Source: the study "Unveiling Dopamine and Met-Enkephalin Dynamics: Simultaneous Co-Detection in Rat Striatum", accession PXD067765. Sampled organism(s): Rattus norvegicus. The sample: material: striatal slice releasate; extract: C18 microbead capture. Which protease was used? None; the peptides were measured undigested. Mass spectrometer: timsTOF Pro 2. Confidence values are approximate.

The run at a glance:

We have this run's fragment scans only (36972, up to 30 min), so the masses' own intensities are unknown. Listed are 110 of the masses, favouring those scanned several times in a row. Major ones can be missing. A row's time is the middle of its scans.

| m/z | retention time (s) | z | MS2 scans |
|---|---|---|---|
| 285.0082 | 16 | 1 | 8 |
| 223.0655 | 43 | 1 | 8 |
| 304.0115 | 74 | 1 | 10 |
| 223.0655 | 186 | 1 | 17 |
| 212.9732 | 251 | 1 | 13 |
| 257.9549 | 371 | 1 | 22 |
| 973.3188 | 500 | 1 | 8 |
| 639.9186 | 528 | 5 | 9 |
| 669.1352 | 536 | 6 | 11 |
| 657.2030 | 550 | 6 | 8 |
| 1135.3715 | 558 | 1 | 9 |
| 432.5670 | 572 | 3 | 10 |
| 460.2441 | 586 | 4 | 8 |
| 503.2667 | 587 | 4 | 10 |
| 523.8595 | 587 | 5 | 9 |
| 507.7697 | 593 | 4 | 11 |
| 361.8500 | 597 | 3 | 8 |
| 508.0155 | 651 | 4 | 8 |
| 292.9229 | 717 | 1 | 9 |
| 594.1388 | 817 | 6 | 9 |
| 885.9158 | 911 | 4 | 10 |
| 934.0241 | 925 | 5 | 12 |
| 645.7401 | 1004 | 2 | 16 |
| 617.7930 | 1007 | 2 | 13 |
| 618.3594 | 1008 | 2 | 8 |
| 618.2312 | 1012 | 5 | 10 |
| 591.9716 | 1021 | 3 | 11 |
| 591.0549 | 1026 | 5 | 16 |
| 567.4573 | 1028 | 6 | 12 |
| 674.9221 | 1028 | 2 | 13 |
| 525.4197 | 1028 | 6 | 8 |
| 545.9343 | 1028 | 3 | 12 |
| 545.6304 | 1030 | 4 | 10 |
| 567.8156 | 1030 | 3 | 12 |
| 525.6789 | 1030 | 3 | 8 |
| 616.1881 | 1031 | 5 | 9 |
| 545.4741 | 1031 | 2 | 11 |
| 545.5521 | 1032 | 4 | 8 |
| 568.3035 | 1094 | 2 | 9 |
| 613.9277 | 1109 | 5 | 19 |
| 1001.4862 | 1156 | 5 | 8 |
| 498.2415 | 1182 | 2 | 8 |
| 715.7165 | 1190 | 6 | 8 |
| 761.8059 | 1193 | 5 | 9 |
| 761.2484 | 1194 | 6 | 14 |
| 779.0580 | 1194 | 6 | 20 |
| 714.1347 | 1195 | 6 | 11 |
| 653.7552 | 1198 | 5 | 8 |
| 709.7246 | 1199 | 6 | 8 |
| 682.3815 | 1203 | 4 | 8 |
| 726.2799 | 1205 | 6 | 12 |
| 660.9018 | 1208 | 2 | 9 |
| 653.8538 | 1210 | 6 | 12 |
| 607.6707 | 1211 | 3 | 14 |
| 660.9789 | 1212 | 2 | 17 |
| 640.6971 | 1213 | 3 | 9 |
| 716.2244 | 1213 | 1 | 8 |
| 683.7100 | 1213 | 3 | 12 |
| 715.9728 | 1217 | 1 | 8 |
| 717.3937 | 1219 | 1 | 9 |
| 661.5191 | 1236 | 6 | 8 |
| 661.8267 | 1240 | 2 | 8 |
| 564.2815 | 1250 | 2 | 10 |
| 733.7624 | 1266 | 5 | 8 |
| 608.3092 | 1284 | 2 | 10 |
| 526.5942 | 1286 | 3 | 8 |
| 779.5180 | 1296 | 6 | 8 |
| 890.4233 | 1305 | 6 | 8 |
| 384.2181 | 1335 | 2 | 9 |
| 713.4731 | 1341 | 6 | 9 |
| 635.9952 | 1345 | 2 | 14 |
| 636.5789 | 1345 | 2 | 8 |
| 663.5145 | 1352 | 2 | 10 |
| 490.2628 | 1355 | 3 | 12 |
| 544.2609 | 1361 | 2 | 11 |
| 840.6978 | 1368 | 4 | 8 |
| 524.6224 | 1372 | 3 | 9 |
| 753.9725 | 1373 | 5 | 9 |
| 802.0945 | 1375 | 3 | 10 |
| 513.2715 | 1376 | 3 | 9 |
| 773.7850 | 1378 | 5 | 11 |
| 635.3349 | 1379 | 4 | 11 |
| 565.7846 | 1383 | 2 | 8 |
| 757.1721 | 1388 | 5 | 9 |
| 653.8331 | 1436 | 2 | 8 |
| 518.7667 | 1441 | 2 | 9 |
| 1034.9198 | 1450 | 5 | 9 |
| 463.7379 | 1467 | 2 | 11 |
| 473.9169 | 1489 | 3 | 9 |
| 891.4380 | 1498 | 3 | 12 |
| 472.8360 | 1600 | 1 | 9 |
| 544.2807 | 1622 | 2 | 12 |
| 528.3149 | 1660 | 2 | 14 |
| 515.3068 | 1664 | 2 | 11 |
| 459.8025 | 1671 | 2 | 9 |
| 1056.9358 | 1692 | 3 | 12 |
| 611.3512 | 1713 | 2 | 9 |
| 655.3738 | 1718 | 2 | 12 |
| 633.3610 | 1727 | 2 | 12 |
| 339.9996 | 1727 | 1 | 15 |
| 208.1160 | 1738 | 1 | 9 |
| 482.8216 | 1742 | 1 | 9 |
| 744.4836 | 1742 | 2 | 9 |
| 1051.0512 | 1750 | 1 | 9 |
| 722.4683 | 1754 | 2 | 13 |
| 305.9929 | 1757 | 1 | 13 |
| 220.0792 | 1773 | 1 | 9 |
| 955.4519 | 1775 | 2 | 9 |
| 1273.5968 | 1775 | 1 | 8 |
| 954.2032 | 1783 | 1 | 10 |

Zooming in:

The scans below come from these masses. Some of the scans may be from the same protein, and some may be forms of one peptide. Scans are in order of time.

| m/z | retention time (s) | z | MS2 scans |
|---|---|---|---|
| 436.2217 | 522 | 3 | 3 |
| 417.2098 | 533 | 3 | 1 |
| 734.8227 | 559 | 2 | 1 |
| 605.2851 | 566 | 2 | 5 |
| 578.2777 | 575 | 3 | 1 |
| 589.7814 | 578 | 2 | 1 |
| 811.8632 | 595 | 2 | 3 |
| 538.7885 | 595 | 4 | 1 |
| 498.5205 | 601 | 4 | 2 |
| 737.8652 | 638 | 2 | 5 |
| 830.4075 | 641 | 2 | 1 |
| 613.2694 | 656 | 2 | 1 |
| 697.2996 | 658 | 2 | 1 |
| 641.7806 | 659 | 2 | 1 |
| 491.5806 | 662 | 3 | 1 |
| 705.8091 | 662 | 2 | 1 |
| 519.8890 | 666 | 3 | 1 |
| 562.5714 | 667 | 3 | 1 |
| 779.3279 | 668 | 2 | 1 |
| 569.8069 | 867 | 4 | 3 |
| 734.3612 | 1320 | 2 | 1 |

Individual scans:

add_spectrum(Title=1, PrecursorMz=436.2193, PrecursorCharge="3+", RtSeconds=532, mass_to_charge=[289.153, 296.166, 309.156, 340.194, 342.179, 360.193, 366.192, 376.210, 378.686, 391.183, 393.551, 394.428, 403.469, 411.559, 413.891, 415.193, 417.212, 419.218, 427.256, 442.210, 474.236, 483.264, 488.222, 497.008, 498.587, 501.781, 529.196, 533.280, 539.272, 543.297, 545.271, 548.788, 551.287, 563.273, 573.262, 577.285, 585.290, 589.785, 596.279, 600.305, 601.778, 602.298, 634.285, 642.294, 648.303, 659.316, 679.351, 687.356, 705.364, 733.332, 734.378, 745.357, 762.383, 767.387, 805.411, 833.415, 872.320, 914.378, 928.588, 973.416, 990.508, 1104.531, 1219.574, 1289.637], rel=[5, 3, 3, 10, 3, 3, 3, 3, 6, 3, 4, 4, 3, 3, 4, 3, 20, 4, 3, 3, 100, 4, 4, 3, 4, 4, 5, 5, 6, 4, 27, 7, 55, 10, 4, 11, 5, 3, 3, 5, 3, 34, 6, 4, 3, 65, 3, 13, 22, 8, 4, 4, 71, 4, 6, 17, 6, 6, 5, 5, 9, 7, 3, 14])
Assignments: 289.153 y(3)+, 309.156 internal GPGP, 340.194 b(4)+, 342.179 y(4)-H2O+, 360.193 y(4)+, 378.686 y(10)++, 417.212 y(5)+, 474.236 y(6)+, 533.280 b(7)-H2O+, 545.271 y(7)+, 551.287 b(7)+, 589.785 y(16)++, 602.298 y(8)+, 642.294 y(9)-NH3+, 659.316 y(9)+, 687.356 b(9)-H2O+, 705.364 b(9)+, 734.378 a(10)+, 745.357 b(10)-NH3+, 762.383 b(10)+, 805.411 a(11)+, 833.415 b(11)+
Ranked matches:
* KGPGPGGPGGAGGARGG: very high, 99%

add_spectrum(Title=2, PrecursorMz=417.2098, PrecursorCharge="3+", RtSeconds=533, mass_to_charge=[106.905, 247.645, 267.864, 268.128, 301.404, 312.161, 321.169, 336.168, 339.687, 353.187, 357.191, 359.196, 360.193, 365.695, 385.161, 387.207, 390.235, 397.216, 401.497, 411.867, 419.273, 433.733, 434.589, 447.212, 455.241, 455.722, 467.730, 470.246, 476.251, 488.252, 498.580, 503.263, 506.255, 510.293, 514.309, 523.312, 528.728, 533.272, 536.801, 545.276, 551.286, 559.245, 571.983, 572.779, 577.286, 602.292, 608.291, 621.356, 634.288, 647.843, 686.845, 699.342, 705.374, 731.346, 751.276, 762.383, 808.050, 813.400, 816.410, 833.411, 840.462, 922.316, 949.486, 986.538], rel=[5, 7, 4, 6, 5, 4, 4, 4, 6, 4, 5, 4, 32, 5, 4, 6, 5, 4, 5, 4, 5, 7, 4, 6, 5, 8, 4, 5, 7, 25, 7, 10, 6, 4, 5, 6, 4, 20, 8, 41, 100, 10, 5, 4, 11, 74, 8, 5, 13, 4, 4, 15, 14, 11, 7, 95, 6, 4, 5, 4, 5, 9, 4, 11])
Relative to scan 1, the neutral mass is about 57.03 Da lighter. Recurring here: that scan's b(7)+, b(9)+, b(10)+ and b(11)+. Shifted by that mass: scan 1's y(5)+ to 360.193 (y(4)+ here), y(7)+ to 488.252 (y(6)+ here), y(8)+ to 545.276 (y(7)+ here), y(9)+ to 602.292 (y(8)+ here).
Assignments: 247.645 b(6)++, 353.187 b(9)++, 360.193 y(4)+, 447.212 y(12)-NH3++, 455.722 y(12)++, 476.251 b(6)-H2O+, 488.252 y(6)+, 533.272 b(7)-H2O+, 545.276 y(7)+, 551.286 b(7)+, 602.292 y(8)+, 699.342 y(9)+, 705.374 b(9)+, 762.383 b(10)+, 813.400 y(11)+, 816.410 b(11)-NH3+, 833.411 b(11)+
Ranked matches:
* KGPGPGGPGGAGGARG: very high, 98%

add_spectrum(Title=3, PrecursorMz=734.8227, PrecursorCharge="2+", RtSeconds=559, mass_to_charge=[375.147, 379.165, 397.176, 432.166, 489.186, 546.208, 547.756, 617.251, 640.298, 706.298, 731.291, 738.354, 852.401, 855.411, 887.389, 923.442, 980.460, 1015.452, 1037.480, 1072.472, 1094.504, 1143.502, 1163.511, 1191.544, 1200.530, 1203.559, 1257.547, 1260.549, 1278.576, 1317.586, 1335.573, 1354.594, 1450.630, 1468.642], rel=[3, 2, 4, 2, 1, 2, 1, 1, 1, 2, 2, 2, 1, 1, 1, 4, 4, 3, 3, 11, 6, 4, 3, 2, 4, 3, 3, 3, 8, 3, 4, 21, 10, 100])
Assignments: 375.147 y(4)+, 379.165 b(6)-H2O+, 397.176 b(6)+, 432.166 y(5)+, 489.186 y(6)+, 546.208 y(7)+, 547.756 b(16)++, 617.251 y(8)+, 706.298 y(19)++, 731.291 y(10)+, 738.354 b(10)+, 852.401 b(12)+, 887.389 y(11)+, 923.442 b(13)+, 980.460 b(14)+, 1015.452 y(13)+, 1037.480 b(15)+, 1072.472 y(14)+, 1094.504 b(16)+, 1143.502 y(15)+, 1191.544 b(17)+, 1200.530 y(16)+, 1257.547 y(17)+, 1260.549 b(18)-H2O+, 1278.576 b(18)+, 1317.586 b(19)-H2O+, 1335.573 b(19)+, 1354.594 y(18)+, 1468.642 prec+
Ranked matches:
* GGPGGAGGARGGAGGGPSGD: very high, 99%

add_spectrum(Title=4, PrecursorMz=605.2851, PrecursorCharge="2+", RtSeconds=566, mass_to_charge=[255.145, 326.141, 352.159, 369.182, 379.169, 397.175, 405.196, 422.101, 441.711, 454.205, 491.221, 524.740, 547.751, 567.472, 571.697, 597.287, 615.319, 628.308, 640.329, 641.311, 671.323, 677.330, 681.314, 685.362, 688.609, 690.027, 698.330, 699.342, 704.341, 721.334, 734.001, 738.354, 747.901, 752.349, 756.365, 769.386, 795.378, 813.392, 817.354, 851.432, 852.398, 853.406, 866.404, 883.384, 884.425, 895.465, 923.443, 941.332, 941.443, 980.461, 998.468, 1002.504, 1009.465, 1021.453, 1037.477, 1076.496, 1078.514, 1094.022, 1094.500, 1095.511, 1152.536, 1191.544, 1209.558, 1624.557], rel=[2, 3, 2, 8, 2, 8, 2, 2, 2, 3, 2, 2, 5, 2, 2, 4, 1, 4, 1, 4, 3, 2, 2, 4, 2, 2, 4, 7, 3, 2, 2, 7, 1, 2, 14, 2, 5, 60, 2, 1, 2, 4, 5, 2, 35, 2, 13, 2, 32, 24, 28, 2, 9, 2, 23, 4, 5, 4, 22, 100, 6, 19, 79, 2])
Relative to scan 3, the neutral mass is about 259.08 Da lighter. The peaks in common include that scan's b(6)+, b(10)+, b(12)+, b(13)+, b(14)+, b(15)+, b(16)+ and b(16)++. Shifted by that mass: scan 3's y(11)+ to 628.308 (y(8)+ here), y(13)+ to 756.365 (y(10)+ here), y(14)+ to 813.392 (y(11)+ here), y(15)+ to 884.425 (y(12)+ here), y(16)+ to 941.443 (y(13)+ here).
Assignments: 326.141 b(5)+, 369.182 a(6)+, 379.169 b(6)-H2O+, 397.175 b(6)+, 454.205 b(7)+, 491.221 y(14)-NH3++, 547.751 b(16)++, 628.308 y(8)+, 699.342 y(9)+, 721.334 b(10)-NH3+, 738.354 b(10)+, 756.365 y(10)+, 795.378 b(11)+, 813.392 y(11)+, 852.398 b(12)+, 884.425 y(12)+, 923.443 b(13)+, 941.443 y(13)+, 980.461 b(14)+, 998.468 y(14)+, 1037.477 b(15)+, 1076.496 b(16)-H2O+, 1094.500 b(16)+, 1095.511 y(15)+, 1152.536 y(16)+, 1209.558 prec+
Ranked matches:
* GGPGGAGGARGGAGGGP: very high, 99%

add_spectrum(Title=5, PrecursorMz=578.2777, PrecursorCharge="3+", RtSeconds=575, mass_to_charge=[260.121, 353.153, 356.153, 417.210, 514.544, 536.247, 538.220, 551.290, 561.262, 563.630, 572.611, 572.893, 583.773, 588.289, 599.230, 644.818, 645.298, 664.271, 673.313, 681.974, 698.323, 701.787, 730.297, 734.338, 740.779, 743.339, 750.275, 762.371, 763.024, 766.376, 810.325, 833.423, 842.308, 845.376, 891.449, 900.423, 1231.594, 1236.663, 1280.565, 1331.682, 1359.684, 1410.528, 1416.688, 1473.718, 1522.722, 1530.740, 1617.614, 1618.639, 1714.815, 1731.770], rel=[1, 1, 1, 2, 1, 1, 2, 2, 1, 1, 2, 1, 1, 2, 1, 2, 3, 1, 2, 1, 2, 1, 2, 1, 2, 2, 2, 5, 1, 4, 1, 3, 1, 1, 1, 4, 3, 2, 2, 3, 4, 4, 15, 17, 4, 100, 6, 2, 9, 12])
Compared with scan 1, the neutral mass is about 426.18 Da heavier. The peaks in common include that scan's b(7)+, b(10)+ and b(11)+. Moved by the same mass: that scan's y(6)+ to 900.423 (y(12)+ here).
Assignments: 260.121 y(3)+, 356.153 y(5)-H2O+, 417.210 b(11)++, 551.290 b(7)+, 572.611 prec-NH3+++, 644.818 b(17)++, 698.323 y(9)-NH3+, 762.371 b(10)+, 833.423 b(11)+, 900.423 y(12)+, 1231.594 b(16)+, 1331.682 a(18)+, 1359.684 b(18)+, 1416.688 b(19)+, 1473.718 b(20)+, 1530.740 b(21)+
Ranked matches:
* KGPGPGGPGGAGGARGGAGGGPS: high, 90%

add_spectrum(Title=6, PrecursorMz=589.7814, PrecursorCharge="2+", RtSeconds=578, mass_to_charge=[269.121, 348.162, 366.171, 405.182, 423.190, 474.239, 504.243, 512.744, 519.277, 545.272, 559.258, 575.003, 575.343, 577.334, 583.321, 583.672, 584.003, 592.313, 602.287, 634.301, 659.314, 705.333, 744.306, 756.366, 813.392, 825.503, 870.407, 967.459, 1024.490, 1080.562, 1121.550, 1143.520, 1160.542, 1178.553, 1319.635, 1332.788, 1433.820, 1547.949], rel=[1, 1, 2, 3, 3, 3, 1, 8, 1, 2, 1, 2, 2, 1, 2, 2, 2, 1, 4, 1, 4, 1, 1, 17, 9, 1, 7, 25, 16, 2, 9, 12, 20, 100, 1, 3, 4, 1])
Compared with scan 1, the neutral mass is about 128.09 Da lighter. Recurring here: scan 1's y(6)+, y(7)+, y(8)+ and y(9)+. Moved by the same mass: that scan's b(7)+ to 423.190 (b(6)+ here), b(10)+ to 634.301 (b(9)+ here), b(11)+ to 705.333 (b(10)+ here).
Assignments: 269.121 internal GPGG, 348.162 b(5)-H2O+, 366.171 b(5)+, 405.182 b(6)-H2O+, 423.190 b(6)+, 474.239 y(6)+, 504.243 y(14)-NH3++, 512.744 y(14)++, 545.272 y(7)+, 559.258 b(8)-H2O+, 602.287 y(8)+, 634.301 b(9)+, 659.314 y(9)+, 705.333 b(10)+, 756.366 y(10)+, 813.392 y(11)+, 870.407 y(12)+, 967.459 y(13)+, 1024.490 y(14)+, 1121.550 y(15)+, 1178.553 prec+
Ranked matches:
* GPGPGGPGGAGGARGG: very high, 99%

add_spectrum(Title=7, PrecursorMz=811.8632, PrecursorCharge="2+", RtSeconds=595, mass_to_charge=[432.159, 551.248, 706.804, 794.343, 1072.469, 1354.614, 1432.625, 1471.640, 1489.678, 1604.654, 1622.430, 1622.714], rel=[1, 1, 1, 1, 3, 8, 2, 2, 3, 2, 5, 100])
Compared with scan 3, the neutral mass is about 154.08 Da heavier. The peaks in common include scan 3's y(5)+, y(14)+ and y(18)+. Shifted by that mass: scan 3's b(6)+ to 551.248 (b(8)+ here), b(19)+ to 1489.678 (b(21)+ here).
Assignments: 432.159 y(5)+, 551.248 b(8)+, 1072.469 y(14)+, 1354.614 y(18)+, 1432.625 b(20)+, 1471.640 b(21)-H2O+, 1489.678 b(21)+, 1622.714 prec+
Ranked matches:
* GPGGPGGAGGARGGAGGGPSGD: low, 60%

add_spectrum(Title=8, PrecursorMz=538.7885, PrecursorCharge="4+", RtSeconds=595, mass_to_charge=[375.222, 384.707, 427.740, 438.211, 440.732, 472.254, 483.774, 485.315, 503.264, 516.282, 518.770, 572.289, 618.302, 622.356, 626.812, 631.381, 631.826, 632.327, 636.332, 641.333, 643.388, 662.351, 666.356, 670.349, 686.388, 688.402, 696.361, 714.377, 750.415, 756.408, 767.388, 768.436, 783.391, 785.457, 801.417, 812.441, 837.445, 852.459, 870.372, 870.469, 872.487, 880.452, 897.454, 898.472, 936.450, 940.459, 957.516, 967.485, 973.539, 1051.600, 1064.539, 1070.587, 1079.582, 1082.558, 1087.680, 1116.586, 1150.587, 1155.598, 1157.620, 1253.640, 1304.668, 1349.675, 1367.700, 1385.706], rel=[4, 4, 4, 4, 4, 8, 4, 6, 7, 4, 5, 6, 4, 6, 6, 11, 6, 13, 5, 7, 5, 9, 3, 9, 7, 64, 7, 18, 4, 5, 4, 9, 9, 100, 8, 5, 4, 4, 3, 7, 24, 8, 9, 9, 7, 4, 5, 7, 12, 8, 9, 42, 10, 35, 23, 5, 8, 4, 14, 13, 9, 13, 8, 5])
Assignments: 427.740 y(8)-H2O++, 440.732 b(9)-H2O++, 485.315 internal SLRK, 631.381 y(5)+, 631.826 b(13)-H2O++, 632.327 b(13)-NH3++, 662.351 y(13)-H2O++, 686.388 a(7)+, 688.402 y(6)+, 696.361 b(7)-H2O+, 714.377 b(7)+, 768.436 y(7)-NH3+, 785.457 y(7)+, 870.469 a(9)+, 872.487 y(8)+, 880.452 b(9)-H2O+, 898.472 b(9)+, 973.539 y(9)+, 1064.539 b(11)-H2O+, 1070.587 y(10)+, 1082.558 b(11)+, 1157.620 y(11)+, 1349.675 b(14)-H2O+, 1367.700 b(14)+
Ranked matches:
* TPRSGKSPSPSPTSPGSLRKQ: high, 90%

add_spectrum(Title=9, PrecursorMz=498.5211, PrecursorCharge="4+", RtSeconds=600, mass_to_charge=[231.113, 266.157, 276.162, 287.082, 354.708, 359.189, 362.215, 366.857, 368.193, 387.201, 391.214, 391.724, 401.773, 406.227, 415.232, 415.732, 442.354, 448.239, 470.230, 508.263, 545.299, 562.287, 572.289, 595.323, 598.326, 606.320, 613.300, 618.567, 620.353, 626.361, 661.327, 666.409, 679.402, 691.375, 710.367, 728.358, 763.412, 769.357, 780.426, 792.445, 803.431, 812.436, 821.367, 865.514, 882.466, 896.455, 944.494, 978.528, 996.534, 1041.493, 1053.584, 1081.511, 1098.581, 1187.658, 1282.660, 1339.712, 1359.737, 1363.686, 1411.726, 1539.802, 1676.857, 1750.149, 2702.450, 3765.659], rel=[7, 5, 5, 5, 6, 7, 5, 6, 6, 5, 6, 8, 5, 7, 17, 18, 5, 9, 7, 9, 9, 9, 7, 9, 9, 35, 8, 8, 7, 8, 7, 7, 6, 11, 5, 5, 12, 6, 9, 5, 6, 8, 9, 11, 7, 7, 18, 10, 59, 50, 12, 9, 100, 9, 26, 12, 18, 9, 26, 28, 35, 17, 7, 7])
Assignments: 266.157 internal KH, 366.857 y(10)+++, 406.227 y(7)-H2O++, 415.232 y(7)++, 415.732 y(7)++ M+1, 606.320 y(11)++, 626.361 y(5)-NH3+, 691.375 b(6)-H2O+, 763.412 b(7)-NH3+, 780.426 b(7)+, 812.436 y(7)-NH3+, 944.494 y(8)+, 1081.511 y(10)-NH3+, 1282.660 y(12)+, 1411.726 y(13)+, 1539.802 y(14)+, 1676.857 y(15)+
Ranked matches:
* SVKHKEAIGPDGEVVNRR: high, 90%

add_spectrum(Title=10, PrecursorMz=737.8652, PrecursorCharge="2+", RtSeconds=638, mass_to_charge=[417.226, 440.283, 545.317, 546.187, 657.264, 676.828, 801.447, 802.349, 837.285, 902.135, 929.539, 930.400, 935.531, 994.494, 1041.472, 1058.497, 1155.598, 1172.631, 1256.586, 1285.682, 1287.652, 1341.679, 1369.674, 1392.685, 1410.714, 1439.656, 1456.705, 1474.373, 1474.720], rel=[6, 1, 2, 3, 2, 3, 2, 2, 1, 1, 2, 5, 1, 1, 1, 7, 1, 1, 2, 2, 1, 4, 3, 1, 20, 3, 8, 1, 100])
Assignments: 417.226 y(4)+, 440.283 internal KPTL, 545.317 y(5)+, 546.187 b(4)+, 657.264 b(5)-NH3+, 676.828 b(11)-NH3++, 801.447 y(7)+, 802.349 b(6)+, 929.539 y(8)+, 930.400 b(7)+, 994.494 b(8)-CH4SO+, 1041.472 b(8)-NH3+, 1058.497 b(8)+, 1256.586 b(10)+, 1285.682 y(11)+, 1341.679 a(11)+, 1369.674 b(11)+, 1474.720 prec+
Ranked matches:
* (ac)-M(ox)NNQKQQKPTLS: very high, 99%

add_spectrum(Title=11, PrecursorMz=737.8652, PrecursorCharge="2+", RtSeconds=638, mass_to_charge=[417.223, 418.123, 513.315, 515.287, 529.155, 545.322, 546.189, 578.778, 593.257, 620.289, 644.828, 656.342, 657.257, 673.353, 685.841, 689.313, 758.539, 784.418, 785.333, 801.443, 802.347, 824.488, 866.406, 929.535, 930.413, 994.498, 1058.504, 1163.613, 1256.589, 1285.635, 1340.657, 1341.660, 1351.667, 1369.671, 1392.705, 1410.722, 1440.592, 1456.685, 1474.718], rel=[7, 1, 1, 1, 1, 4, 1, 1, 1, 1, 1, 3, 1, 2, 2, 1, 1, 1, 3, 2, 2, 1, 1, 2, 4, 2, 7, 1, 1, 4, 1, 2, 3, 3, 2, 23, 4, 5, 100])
The same precursor as scan 10 and at about the same time. Shared peaks include scan 10's b(7)+, b(8)+, b(10)+, b(11)+, y(4)+, y(5)+, y(7)+ and y(8)+.
Assignments: 417.223 y(4)+, 418.123 b(3)+, 513.315 internal KQQK, 529.155 b(4)-NH3+, 545.322 y(5)+, 546.189 b(4)+, 620.289 b(10)-NH3++, 656.342 y(6)-NH3+, 657.257 b(5)-NH3+, 673.353 y(6)+, 784.418 y(7)-NH3+, 785.333 b(6)-NH3+, 801.443 y(7)+, 802.347 b(6)+, 866.406 b(7)-CH4SO+, 929.535 y(8)+, 930.413 b(7)+, 994.498 b(8)-CH4SO+, 1058.504 b(8)+, 1256.589 b(10)+, 1285.635 y(11)+, 1341.660 a(11)+, 1351.667 b(11)-H2O+, 1369.671 b(11)+, 1474.718 prec+
Ranked matches:
* (ac)-M(ox)NNQKQQKPTLS: very high, 99%

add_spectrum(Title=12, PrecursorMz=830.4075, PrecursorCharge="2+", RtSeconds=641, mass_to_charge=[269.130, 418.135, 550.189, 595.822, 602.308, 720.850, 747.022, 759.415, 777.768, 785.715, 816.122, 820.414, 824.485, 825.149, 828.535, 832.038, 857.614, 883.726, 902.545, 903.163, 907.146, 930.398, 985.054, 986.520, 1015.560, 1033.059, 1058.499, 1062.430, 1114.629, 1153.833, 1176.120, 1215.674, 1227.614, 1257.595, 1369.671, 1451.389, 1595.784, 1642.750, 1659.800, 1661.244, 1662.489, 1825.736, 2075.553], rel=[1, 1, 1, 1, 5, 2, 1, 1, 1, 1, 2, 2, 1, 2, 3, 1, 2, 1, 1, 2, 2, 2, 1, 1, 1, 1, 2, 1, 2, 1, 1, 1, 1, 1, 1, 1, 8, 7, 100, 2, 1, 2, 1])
Compared with scan 10, the neutral mass is about 185.08 Da heavier. Shared peaks include that scan's b(7)+, b(8)+ and b(11)+. Moved by the same mass: scan 10's y(4)+ to 602.308 (y(6)+ here), y(7)+ to 986.520 (y(9)+ here), y(8)+ to 1114.629 (y(10)+ here).
Assignments: 418.135 b(3)+, 602.308 y(6)+, 930.398 b(7)+, 986.520 y(9)+, 1058.499 b(8)+, 1114.629 y(10)+, 1369.671 b(11)+, 1659.800 prec+
Ranked matches:
* (ac)-M(ox)NNQKQQKPTLSGQ: high, 90%

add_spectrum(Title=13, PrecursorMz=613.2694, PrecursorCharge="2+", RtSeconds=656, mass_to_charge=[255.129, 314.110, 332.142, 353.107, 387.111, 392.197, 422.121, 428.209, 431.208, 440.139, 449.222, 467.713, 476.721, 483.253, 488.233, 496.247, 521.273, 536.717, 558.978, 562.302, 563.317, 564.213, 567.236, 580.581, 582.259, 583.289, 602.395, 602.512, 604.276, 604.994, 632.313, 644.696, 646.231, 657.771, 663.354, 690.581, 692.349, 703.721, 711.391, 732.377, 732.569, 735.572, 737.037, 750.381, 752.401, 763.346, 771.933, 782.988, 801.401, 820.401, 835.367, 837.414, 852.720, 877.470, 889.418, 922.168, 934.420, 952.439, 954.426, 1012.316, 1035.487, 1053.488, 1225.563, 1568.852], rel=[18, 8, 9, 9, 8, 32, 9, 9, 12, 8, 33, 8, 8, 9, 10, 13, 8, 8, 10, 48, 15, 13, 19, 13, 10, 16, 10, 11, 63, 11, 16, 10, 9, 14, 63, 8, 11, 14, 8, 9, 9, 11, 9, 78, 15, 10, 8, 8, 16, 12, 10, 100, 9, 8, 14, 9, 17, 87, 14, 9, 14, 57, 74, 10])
Assignments: 332.142 internal GHH, 392.197 y(3)+, 431.208 y(4)-H2O+, 449.222 y(4)+, 467.713 y(9)-H2O++, 476.721 y(9)++, 562.302 y(5)+, 646.231 b(7)-H2O+, 663.354 y(6)+, 732.377 y(7)-H2O+, 750.381 y(7)+, 837.414 y(8)+, 934.420 y(9)-H2O+, 952.439 y(9)+, 1035.487 y(10)-H2O+, 1053.488 y(10)+
Ranked matches:
* GDTDSSTLGHHV: very high, 99%

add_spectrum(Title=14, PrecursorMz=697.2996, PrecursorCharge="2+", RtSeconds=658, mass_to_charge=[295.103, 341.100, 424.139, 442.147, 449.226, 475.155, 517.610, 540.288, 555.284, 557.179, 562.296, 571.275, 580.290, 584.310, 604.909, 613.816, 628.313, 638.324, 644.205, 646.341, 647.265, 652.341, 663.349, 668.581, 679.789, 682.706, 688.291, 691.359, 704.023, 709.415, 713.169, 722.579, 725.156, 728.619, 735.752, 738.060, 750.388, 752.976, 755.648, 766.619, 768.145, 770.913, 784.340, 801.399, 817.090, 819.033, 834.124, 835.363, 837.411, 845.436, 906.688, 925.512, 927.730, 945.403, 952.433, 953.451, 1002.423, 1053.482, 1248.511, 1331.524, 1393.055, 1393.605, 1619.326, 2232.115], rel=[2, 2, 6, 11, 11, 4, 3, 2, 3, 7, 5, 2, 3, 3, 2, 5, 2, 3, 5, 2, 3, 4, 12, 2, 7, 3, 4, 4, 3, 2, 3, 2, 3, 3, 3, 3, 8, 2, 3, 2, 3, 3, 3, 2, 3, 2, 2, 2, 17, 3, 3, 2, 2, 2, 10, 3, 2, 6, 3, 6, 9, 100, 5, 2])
Compared with scan 13, the neutral mass is about 168.06 Da heavier. Recurring here: scan 13's y(4)+, y(5)+, y(6)+, y(7)+, y(8)+, y(9)+ and y(10)+.
Assignments: 341.100 b(4)+, 424.139 b(5)-H2O+, 442.147 b(5)+, 449.226 y(4)+, 557.179 b(6)+, 562.296 y(5)+, 644.205 b(7)+, 663.349 y(6)+, 688.291 prec-H2O++, 750.388 y(7)+, 837.411 y(8)+, 945.403 b(10)+, 952.433 y(9)+, 953.451 y(9)+ M+1, 1002.423 b(11)+, 1053.482 y(10)+
Ranked matches:
* (pyro)-QGGDTDSSTLGHHV: very high, 99%

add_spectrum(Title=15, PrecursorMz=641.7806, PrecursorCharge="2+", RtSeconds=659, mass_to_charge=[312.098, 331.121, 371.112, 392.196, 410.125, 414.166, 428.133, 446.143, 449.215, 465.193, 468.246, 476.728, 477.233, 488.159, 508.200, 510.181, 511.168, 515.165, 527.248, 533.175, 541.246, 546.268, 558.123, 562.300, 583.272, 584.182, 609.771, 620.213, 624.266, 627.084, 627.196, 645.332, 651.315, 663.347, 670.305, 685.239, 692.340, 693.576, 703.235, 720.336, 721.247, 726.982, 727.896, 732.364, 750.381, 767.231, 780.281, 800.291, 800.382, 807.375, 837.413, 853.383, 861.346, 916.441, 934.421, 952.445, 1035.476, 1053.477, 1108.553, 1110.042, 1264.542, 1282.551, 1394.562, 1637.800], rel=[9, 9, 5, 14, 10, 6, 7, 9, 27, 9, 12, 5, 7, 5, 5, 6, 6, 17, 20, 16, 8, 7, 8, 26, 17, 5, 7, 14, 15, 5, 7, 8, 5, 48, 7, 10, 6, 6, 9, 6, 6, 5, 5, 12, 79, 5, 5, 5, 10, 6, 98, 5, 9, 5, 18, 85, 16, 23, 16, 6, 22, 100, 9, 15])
Relative to scan 13, the neutral mass is about 57.02 Da heavier. Recurring here: scan 13's y(4)+, y(5)+, y(6)+, y(7)+, y(8)+, y(9)+, y(9)++ and y(10)+.
Assignments: 331.121 b(4)+, 392.196 y(3)+, 428.133 b(5)-H2O+, 446.143 b(5)+, 449.215 y(4)+, 476.728 y(9)++, 515.165 b(6)-H2O+, 527.248 y(10)++, 533.175 b(6)+, 562.300 y(5)+, 620.213 b(7)+, 645.332 y(6)-H2O+, 663.347 y(6)+, 703.235 b(8)-H2O+, 721.247 b(8)+, 732.364 y(7)-H2O+, 750.381 y(7)+, 837.413 y(8)+, 934.421 y(9)-H2O+, 952.445 y(9)+, 1035.476 y(10)-H2O+, 1053.477 y(10)+, 1282.551 prec+
Ranked matches:
* GGDTDSSTLGHHV: very high, 99%

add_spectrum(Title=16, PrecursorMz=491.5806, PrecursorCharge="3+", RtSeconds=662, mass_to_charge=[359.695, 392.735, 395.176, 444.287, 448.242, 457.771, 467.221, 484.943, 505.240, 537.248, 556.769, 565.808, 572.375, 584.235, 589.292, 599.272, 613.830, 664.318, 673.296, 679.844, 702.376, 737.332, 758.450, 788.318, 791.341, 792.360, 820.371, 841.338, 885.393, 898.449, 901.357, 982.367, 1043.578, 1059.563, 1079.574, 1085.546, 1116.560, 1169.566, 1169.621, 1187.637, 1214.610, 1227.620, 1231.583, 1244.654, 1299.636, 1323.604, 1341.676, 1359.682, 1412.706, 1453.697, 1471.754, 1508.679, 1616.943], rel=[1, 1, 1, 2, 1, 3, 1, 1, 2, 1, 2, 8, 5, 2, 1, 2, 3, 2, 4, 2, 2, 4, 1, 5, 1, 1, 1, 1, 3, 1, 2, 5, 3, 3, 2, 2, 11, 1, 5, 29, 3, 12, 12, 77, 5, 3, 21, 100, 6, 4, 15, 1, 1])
Assignments: 457.771 y(8)++, 565.808 y(10)++, 572.375 y(5)+, 613.830 y(12)-H2O++, 758.450 y(7)+, 901.357 b(9)+, 1043.578 y(9)+, 1169.621 y(11)-H2O+, 1187.637 y(11)+, 1227.620 y(12)-NH3+, 1244.654 y(12)+, 1341.676 y(13)-H2O+, 1359.682 y(13)+
Ranked matches:
* (ac)-ADGGSERADGRIVK: very high, 99%

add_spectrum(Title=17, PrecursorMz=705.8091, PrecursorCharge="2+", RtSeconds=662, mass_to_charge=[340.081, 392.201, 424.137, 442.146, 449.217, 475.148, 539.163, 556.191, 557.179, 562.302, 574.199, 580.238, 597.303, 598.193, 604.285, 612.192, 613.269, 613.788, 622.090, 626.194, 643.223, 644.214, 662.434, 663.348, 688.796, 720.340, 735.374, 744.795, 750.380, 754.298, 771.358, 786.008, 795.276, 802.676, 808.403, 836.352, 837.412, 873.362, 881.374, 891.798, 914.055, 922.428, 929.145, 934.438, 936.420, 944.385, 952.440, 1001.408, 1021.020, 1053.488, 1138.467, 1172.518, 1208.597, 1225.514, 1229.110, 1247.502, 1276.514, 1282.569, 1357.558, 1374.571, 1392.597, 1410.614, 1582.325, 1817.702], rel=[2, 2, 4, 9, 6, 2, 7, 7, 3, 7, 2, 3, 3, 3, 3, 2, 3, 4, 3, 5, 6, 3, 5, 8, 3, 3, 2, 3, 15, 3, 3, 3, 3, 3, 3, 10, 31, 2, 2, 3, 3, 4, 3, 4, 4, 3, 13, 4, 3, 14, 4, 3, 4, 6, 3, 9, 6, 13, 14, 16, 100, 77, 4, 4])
Relative to scan 14, this peptide measures about 17.02 Da heavier. The peaks in common include scan 14's y(4)+, y(5)+, y(6)+, y(7)+, y(8)+, y(9)+ and y(10)+. Moved by the same mass: scan 14's b(6)+ to 574.199.
Assignments: 392.201 y(3)+, 442.146 b(5)-NH3+, 449.217 y(4)+, 556.191 b(6)-H2O+, 557.179 b(6)-NH3+, 562.302 y(5)+, 574.199 b(6)+, 613.269 y(12)++, 643.223 b(7)-H2O+, 644.214 b(7)-NH3+, 663.348 y(6)+, 750.380 y(7)+, 837.412 y(8)+, 934.438 y(9)-H2O+, 944.385 b(10)-H2O+, 952.440 y(9)+, 1001.408 b(11)-H2O+, 1053.488 y(10)+, 1138.467 b(12)-H2O+, 1225.514 y(12)+, 1276.514 b(13)-NH3+, 1282.569 y(13)+, 1410.614 prec+
Ranked matches:
* QGGDTDSSTLGHHV: very high, 99%

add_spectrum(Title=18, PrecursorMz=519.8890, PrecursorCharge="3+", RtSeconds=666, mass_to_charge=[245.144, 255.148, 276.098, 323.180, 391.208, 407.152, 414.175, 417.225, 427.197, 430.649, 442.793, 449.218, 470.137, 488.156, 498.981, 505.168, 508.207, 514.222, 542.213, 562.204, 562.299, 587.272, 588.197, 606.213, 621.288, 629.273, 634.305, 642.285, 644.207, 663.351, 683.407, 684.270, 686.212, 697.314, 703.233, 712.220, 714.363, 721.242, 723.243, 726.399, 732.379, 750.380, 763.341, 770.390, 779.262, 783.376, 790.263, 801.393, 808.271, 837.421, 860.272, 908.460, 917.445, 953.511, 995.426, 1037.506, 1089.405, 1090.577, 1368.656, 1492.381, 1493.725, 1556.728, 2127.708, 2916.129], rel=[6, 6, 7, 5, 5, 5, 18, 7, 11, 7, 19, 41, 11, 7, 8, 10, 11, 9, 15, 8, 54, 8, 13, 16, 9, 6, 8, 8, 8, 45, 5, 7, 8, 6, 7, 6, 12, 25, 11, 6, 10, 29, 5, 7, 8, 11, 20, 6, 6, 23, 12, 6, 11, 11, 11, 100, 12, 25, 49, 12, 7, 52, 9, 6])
Relative to scan 17, the neutral mass is about 147.04 Da heavier. The peaks in common include scan 17's y(4)+, y(5)+, y(6)+, y(7)+ and y(8)+. Moved by the same mass: that scan's b(6)+ to 721.242 (b(7)+ here).
Assignments: 255.148 y(2)+, 276.098 b(2)+, 323.180 y(6)-H2O++, 449.218 y(4)+, 505.168 b(5)+, 514.222 prec-NH3+++, 542.213 b(6)-CH4SO+, 562.299 y(5)+, 588.197 b(6)-H2O+, 606.213 b(6)+, 663.351 y(6)+, 703.233 b(7)-H2O+, 721.242 b(7)+, 732.379 y(7)-H2O+, 750.380 y(7)+, 790.263 b(8)-H2O+, 808.271 b(8)+, 837.421 y(8)+
Ranked matches:
* M(ox)QGGDTDSSTLGHHV: very high, 99%

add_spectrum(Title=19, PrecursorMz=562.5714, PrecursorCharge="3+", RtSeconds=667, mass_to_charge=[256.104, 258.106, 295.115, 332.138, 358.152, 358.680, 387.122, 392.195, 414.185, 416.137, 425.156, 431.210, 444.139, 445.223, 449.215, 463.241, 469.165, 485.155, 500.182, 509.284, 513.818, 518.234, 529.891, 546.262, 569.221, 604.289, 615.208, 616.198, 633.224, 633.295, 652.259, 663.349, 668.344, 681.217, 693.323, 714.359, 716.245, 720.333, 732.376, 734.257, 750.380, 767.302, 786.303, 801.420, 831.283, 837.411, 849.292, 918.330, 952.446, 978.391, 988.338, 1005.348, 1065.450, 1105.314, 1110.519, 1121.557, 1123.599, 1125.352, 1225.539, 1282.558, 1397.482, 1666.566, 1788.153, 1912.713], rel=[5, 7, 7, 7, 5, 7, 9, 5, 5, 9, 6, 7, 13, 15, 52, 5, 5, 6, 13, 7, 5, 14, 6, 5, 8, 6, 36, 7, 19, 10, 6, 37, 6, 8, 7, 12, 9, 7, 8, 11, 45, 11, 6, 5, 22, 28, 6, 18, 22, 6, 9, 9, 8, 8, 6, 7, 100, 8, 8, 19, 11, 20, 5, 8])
Relative to scan 18, the neutral mass is about 128.05 Da heavier. The peaks in common include scan 18's y(4)+, y(6)+, y(7)+ and y(8)+. Moved by the same mass: scan 18's b(5)+ to 633.224 (b(6)+ here), b(6)+ to 734.257 (b(7)+ here), b(7)+ to 849.292 (b(8)+ here).
Assignments: 332.138 internal GHH, 387.122 b(3)-NH3+, 392.195 y(3)+, 431.210 y(4)-H2O+, 444.139 b(4)-NH3+, 445.223 internal LGHH, 449.215 y(4)+, 500.182 b(5)-H2O+, 518.234 y(10)-H2O++, 569.221 b(6)-CH4SO+, 615.208 b(6)-H2O+, 616.198 b(6)-NH3+, 633.224 b(6)+, 663.349 y(6)+, 716.245 b(7)-H2O+, 732.376 y(7)-H2O+, 734.257 b(7)+, 750.380 y(7)+, 831.283 b(8)-H2O+, 837.411 y(8)+, 849.292 b(8)+, 918.330 b(9)-H2O+, 952.446 y(9)+, 1005.348 b(10)-H2O+, 1225.539 y(12)+, 1282.558 y(13)+
Ranked matches:
* QM(ox)QGGDTDSSTLGHHV: very high, 99%

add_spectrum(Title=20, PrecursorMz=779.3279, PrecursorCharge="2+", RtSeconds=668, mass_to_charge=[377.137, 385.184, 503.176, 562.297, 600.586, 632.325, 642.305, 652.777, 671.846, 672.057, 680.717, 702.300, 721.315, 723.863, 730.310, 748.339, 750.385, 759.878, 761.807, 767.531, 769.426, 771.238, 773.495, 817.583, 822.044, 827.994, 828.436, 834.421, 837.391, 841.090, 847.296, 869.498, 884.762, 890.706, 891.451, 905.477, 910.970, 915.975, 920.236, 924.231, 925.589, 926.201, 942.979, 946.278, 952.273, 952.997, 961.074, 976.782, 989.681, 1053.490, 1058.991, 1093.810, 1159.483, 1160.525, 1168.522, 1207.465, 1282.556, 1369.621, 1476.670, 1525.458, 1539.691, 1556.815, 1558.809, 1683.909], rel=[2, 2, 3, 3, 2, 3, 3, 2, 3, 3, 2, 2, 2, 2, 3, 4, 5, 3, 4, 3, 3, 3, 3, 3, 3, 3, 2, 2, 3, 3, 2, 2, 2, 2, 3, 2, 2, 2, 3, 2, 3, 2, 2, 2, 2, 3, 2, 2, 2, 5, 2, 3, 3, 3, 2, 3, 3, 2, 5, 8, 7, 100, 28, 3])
Compared with scan 17, this peptide measures about 147.04 Da heavier. Shared peaks include scan 17's y(5)+, y(7)+, y(10)+ and y(13)+.
Assignments: 562.297 y(5)+, 750.385 y(7)+, 1053.490 y(10)+, 1168.522 y(11)+, 1282.556 y(13)+
Ranked matches:
* M(ox)QGGDTDSSTLGHHV: high, 90%

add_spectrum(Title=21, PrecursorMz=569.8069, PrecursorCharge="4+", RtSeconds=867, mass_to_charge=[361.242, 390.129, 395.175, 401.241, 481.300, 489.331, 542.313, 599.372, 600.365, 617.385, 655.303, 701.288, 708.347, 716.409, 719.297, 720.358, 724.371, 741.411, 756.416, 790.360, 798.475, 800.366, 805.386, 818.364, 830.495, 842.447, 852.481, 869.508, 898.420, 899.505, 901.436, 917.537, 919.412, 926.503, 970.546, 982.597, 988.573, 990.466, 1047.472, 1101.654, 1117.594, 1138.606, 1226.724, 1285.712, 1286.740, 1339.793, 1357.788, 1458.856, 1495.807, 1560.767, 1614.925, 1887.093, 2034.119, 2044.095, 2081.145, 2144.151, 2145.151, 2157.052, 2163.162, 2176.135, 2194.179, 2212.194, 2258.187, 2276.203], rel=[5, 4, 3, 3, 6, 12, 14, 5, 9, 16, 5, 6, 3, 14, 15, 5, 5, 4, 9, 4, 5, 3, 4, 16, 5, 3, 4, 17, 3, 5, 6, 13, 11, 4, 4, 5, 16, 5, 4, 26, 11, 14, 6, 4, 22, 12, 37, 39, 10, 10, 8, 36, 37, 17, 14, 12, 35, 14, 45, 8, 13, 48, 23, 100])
Assignments: 361.242 y(3)+, 390.129 b(3)+, 489.331 y(4)+, 599.372 y(5)-H2O+, 600.365 y(5)-NH3+, 617.385 y(5)+, 655.303 b(7)-CH4SO+, 701.288 b(7)-H2O+, 719.297 b(7)+, 790.360 a(8)+, 800.366 b(8)-H2O+, 818.364 b(8)+, 830.495 y(7)+, 917.537 y(8)+, 919.412 b(9)+, 970.546 y(9)-H2O+, 988.573 y(9)+, 990.466 b(10)+, 1047.472 b(11)+, 1101.654 y(10)+, 1138.606 prec++, 1339.793 y(13)-H2O+, 1357.788 y(13)+, 1458.856 y(14)+, 1560.767 b(16)+, 1614.925 y(16)+, 1887.093 y(19)+, 2034.119 y(20)+, 2044.095 b(20)+, 2145.151 y(21)-H2O+, 2163.162 y(21)+, 2276.203 prec+
Ranked matches:
* (ac)-AEM(ox)GSKGVTAGKIASNVQKKLT: very high, 99%

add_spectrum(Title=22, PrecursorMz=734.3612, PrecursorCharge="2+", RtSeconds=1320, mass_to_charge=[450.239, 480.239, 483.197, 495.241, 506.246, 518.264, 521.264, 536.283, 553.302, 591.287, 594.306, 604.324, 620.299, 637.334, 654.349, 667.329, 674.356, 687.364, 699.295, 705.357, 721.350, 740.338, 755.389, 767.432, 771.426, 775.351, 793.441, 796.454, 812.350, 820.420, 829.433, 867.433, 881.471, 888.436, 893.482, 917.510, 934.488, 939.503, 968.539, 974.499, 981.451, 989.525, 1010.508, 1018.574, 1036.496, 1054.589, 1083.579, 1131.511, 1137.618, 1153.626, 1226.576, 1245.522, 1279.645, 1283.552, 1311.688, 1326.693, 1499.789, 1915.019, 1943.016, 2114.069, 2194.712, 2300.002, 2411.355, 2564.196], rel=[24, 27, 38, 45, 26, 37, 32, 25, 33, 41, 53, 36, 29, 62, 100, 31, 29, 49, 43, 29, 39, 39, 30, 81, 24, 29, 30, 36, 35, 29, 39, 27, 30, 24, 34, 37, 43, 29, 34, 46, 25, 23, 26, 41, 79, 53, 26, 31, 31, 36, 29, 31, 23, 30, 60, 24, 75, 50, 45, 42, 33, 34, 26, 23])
Assignments: nothing assigned
Ranked matches: unidentified

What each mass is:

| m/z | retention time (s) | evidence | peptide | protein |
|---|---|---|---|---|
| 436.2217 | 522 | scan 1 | KGPGPGGPGGAGGARGG | Nrgn |
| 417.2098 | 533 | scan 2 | KGPGPGGPGGAGGARG | Nrgn |
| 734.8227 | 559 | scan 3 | GGPGGAGGARGGAGGGPSGD | Nrgn |
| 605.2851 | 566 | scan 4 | GGPGGAGGARGGAGGGP | Nrgn |
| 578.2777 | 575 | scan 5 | KGPGPGGPGGAGGARGGAGGGPS | Nrgn |
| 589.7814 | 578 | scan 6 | GPGPGGPGGAGGARGG | Nrgn |
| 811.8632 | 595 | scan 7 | GPGGPGGAGGARGGAGGGPSGD (uncertain) | Nrgn, if the peptide is right |
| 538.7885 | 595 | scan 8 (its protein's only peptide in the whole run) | TPRSGKSPSPSPTSPGSLRKQ | Dclk1 (rests on one peptide) |
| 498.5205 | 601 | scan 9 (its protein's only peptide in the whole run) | SVKHKEAIGPDGEVVNRR | Caskin1 (rests on one peptide) |
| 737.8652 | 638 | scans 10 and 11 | (ac)-M(ox)NNQKQQKPTLS | Bzw1 |
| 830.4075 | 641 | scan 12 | (ac)-M(ox)NNQKQQKPTLSGQ | Bzw1 |
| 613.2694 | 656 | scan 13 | GDTDSSTLGHHV | Septin2 |
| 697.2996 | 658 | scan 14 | (pyro)-QGGDTDSSTLGHHV | Septin2 |
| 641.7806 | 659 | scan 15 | GGDTDSSTLGHHV | Septin2 |
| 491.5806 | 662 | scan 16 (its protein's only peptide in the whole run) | (ac)-ADGGSERADGRIVK | Psmd12 (rests on one peptide) |
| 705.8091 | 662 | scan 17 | QGGDTDSSTLGHHV | Septin2 |
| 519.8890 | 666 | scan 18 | M(ox)QGGDTDSSTLGHHV | Septin2 |
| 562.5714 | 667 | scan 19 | QM(ox)QGGDTDSSTLGHHV | Septin2 |
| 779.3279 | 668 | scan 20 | M(ox)QGGDTDSSTLGHHV | Septin2 |
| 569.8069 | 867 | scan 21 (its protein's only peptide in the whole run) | (ac)-AEM(ox)GSKGVTAGKIASNVQKKLT | Bin1 (rests on one peptide) |
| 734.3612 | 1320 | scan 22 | unknown | - |

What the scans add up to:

- Scans 1, 2, 3, 4, 5 and 6: 6 peptides of Neurogranin (Nrgn, Q04940). These scans cover residues 54-78 of its 78 residues. Scan 7 may belong here too.
- Scans 10, 11 and 12: 2 peptides of eIF5-mimic protein 2 (Bzw1, Q6P7P5). These scans cover residues 1-14 of its 419 residues.
- Scans 13, 14, 15, 17, 18, 19 and 20: 5 peptides of Septin-2 (Septin2, Q91Y81). These scans cover residues 346-361 of its 361 residues.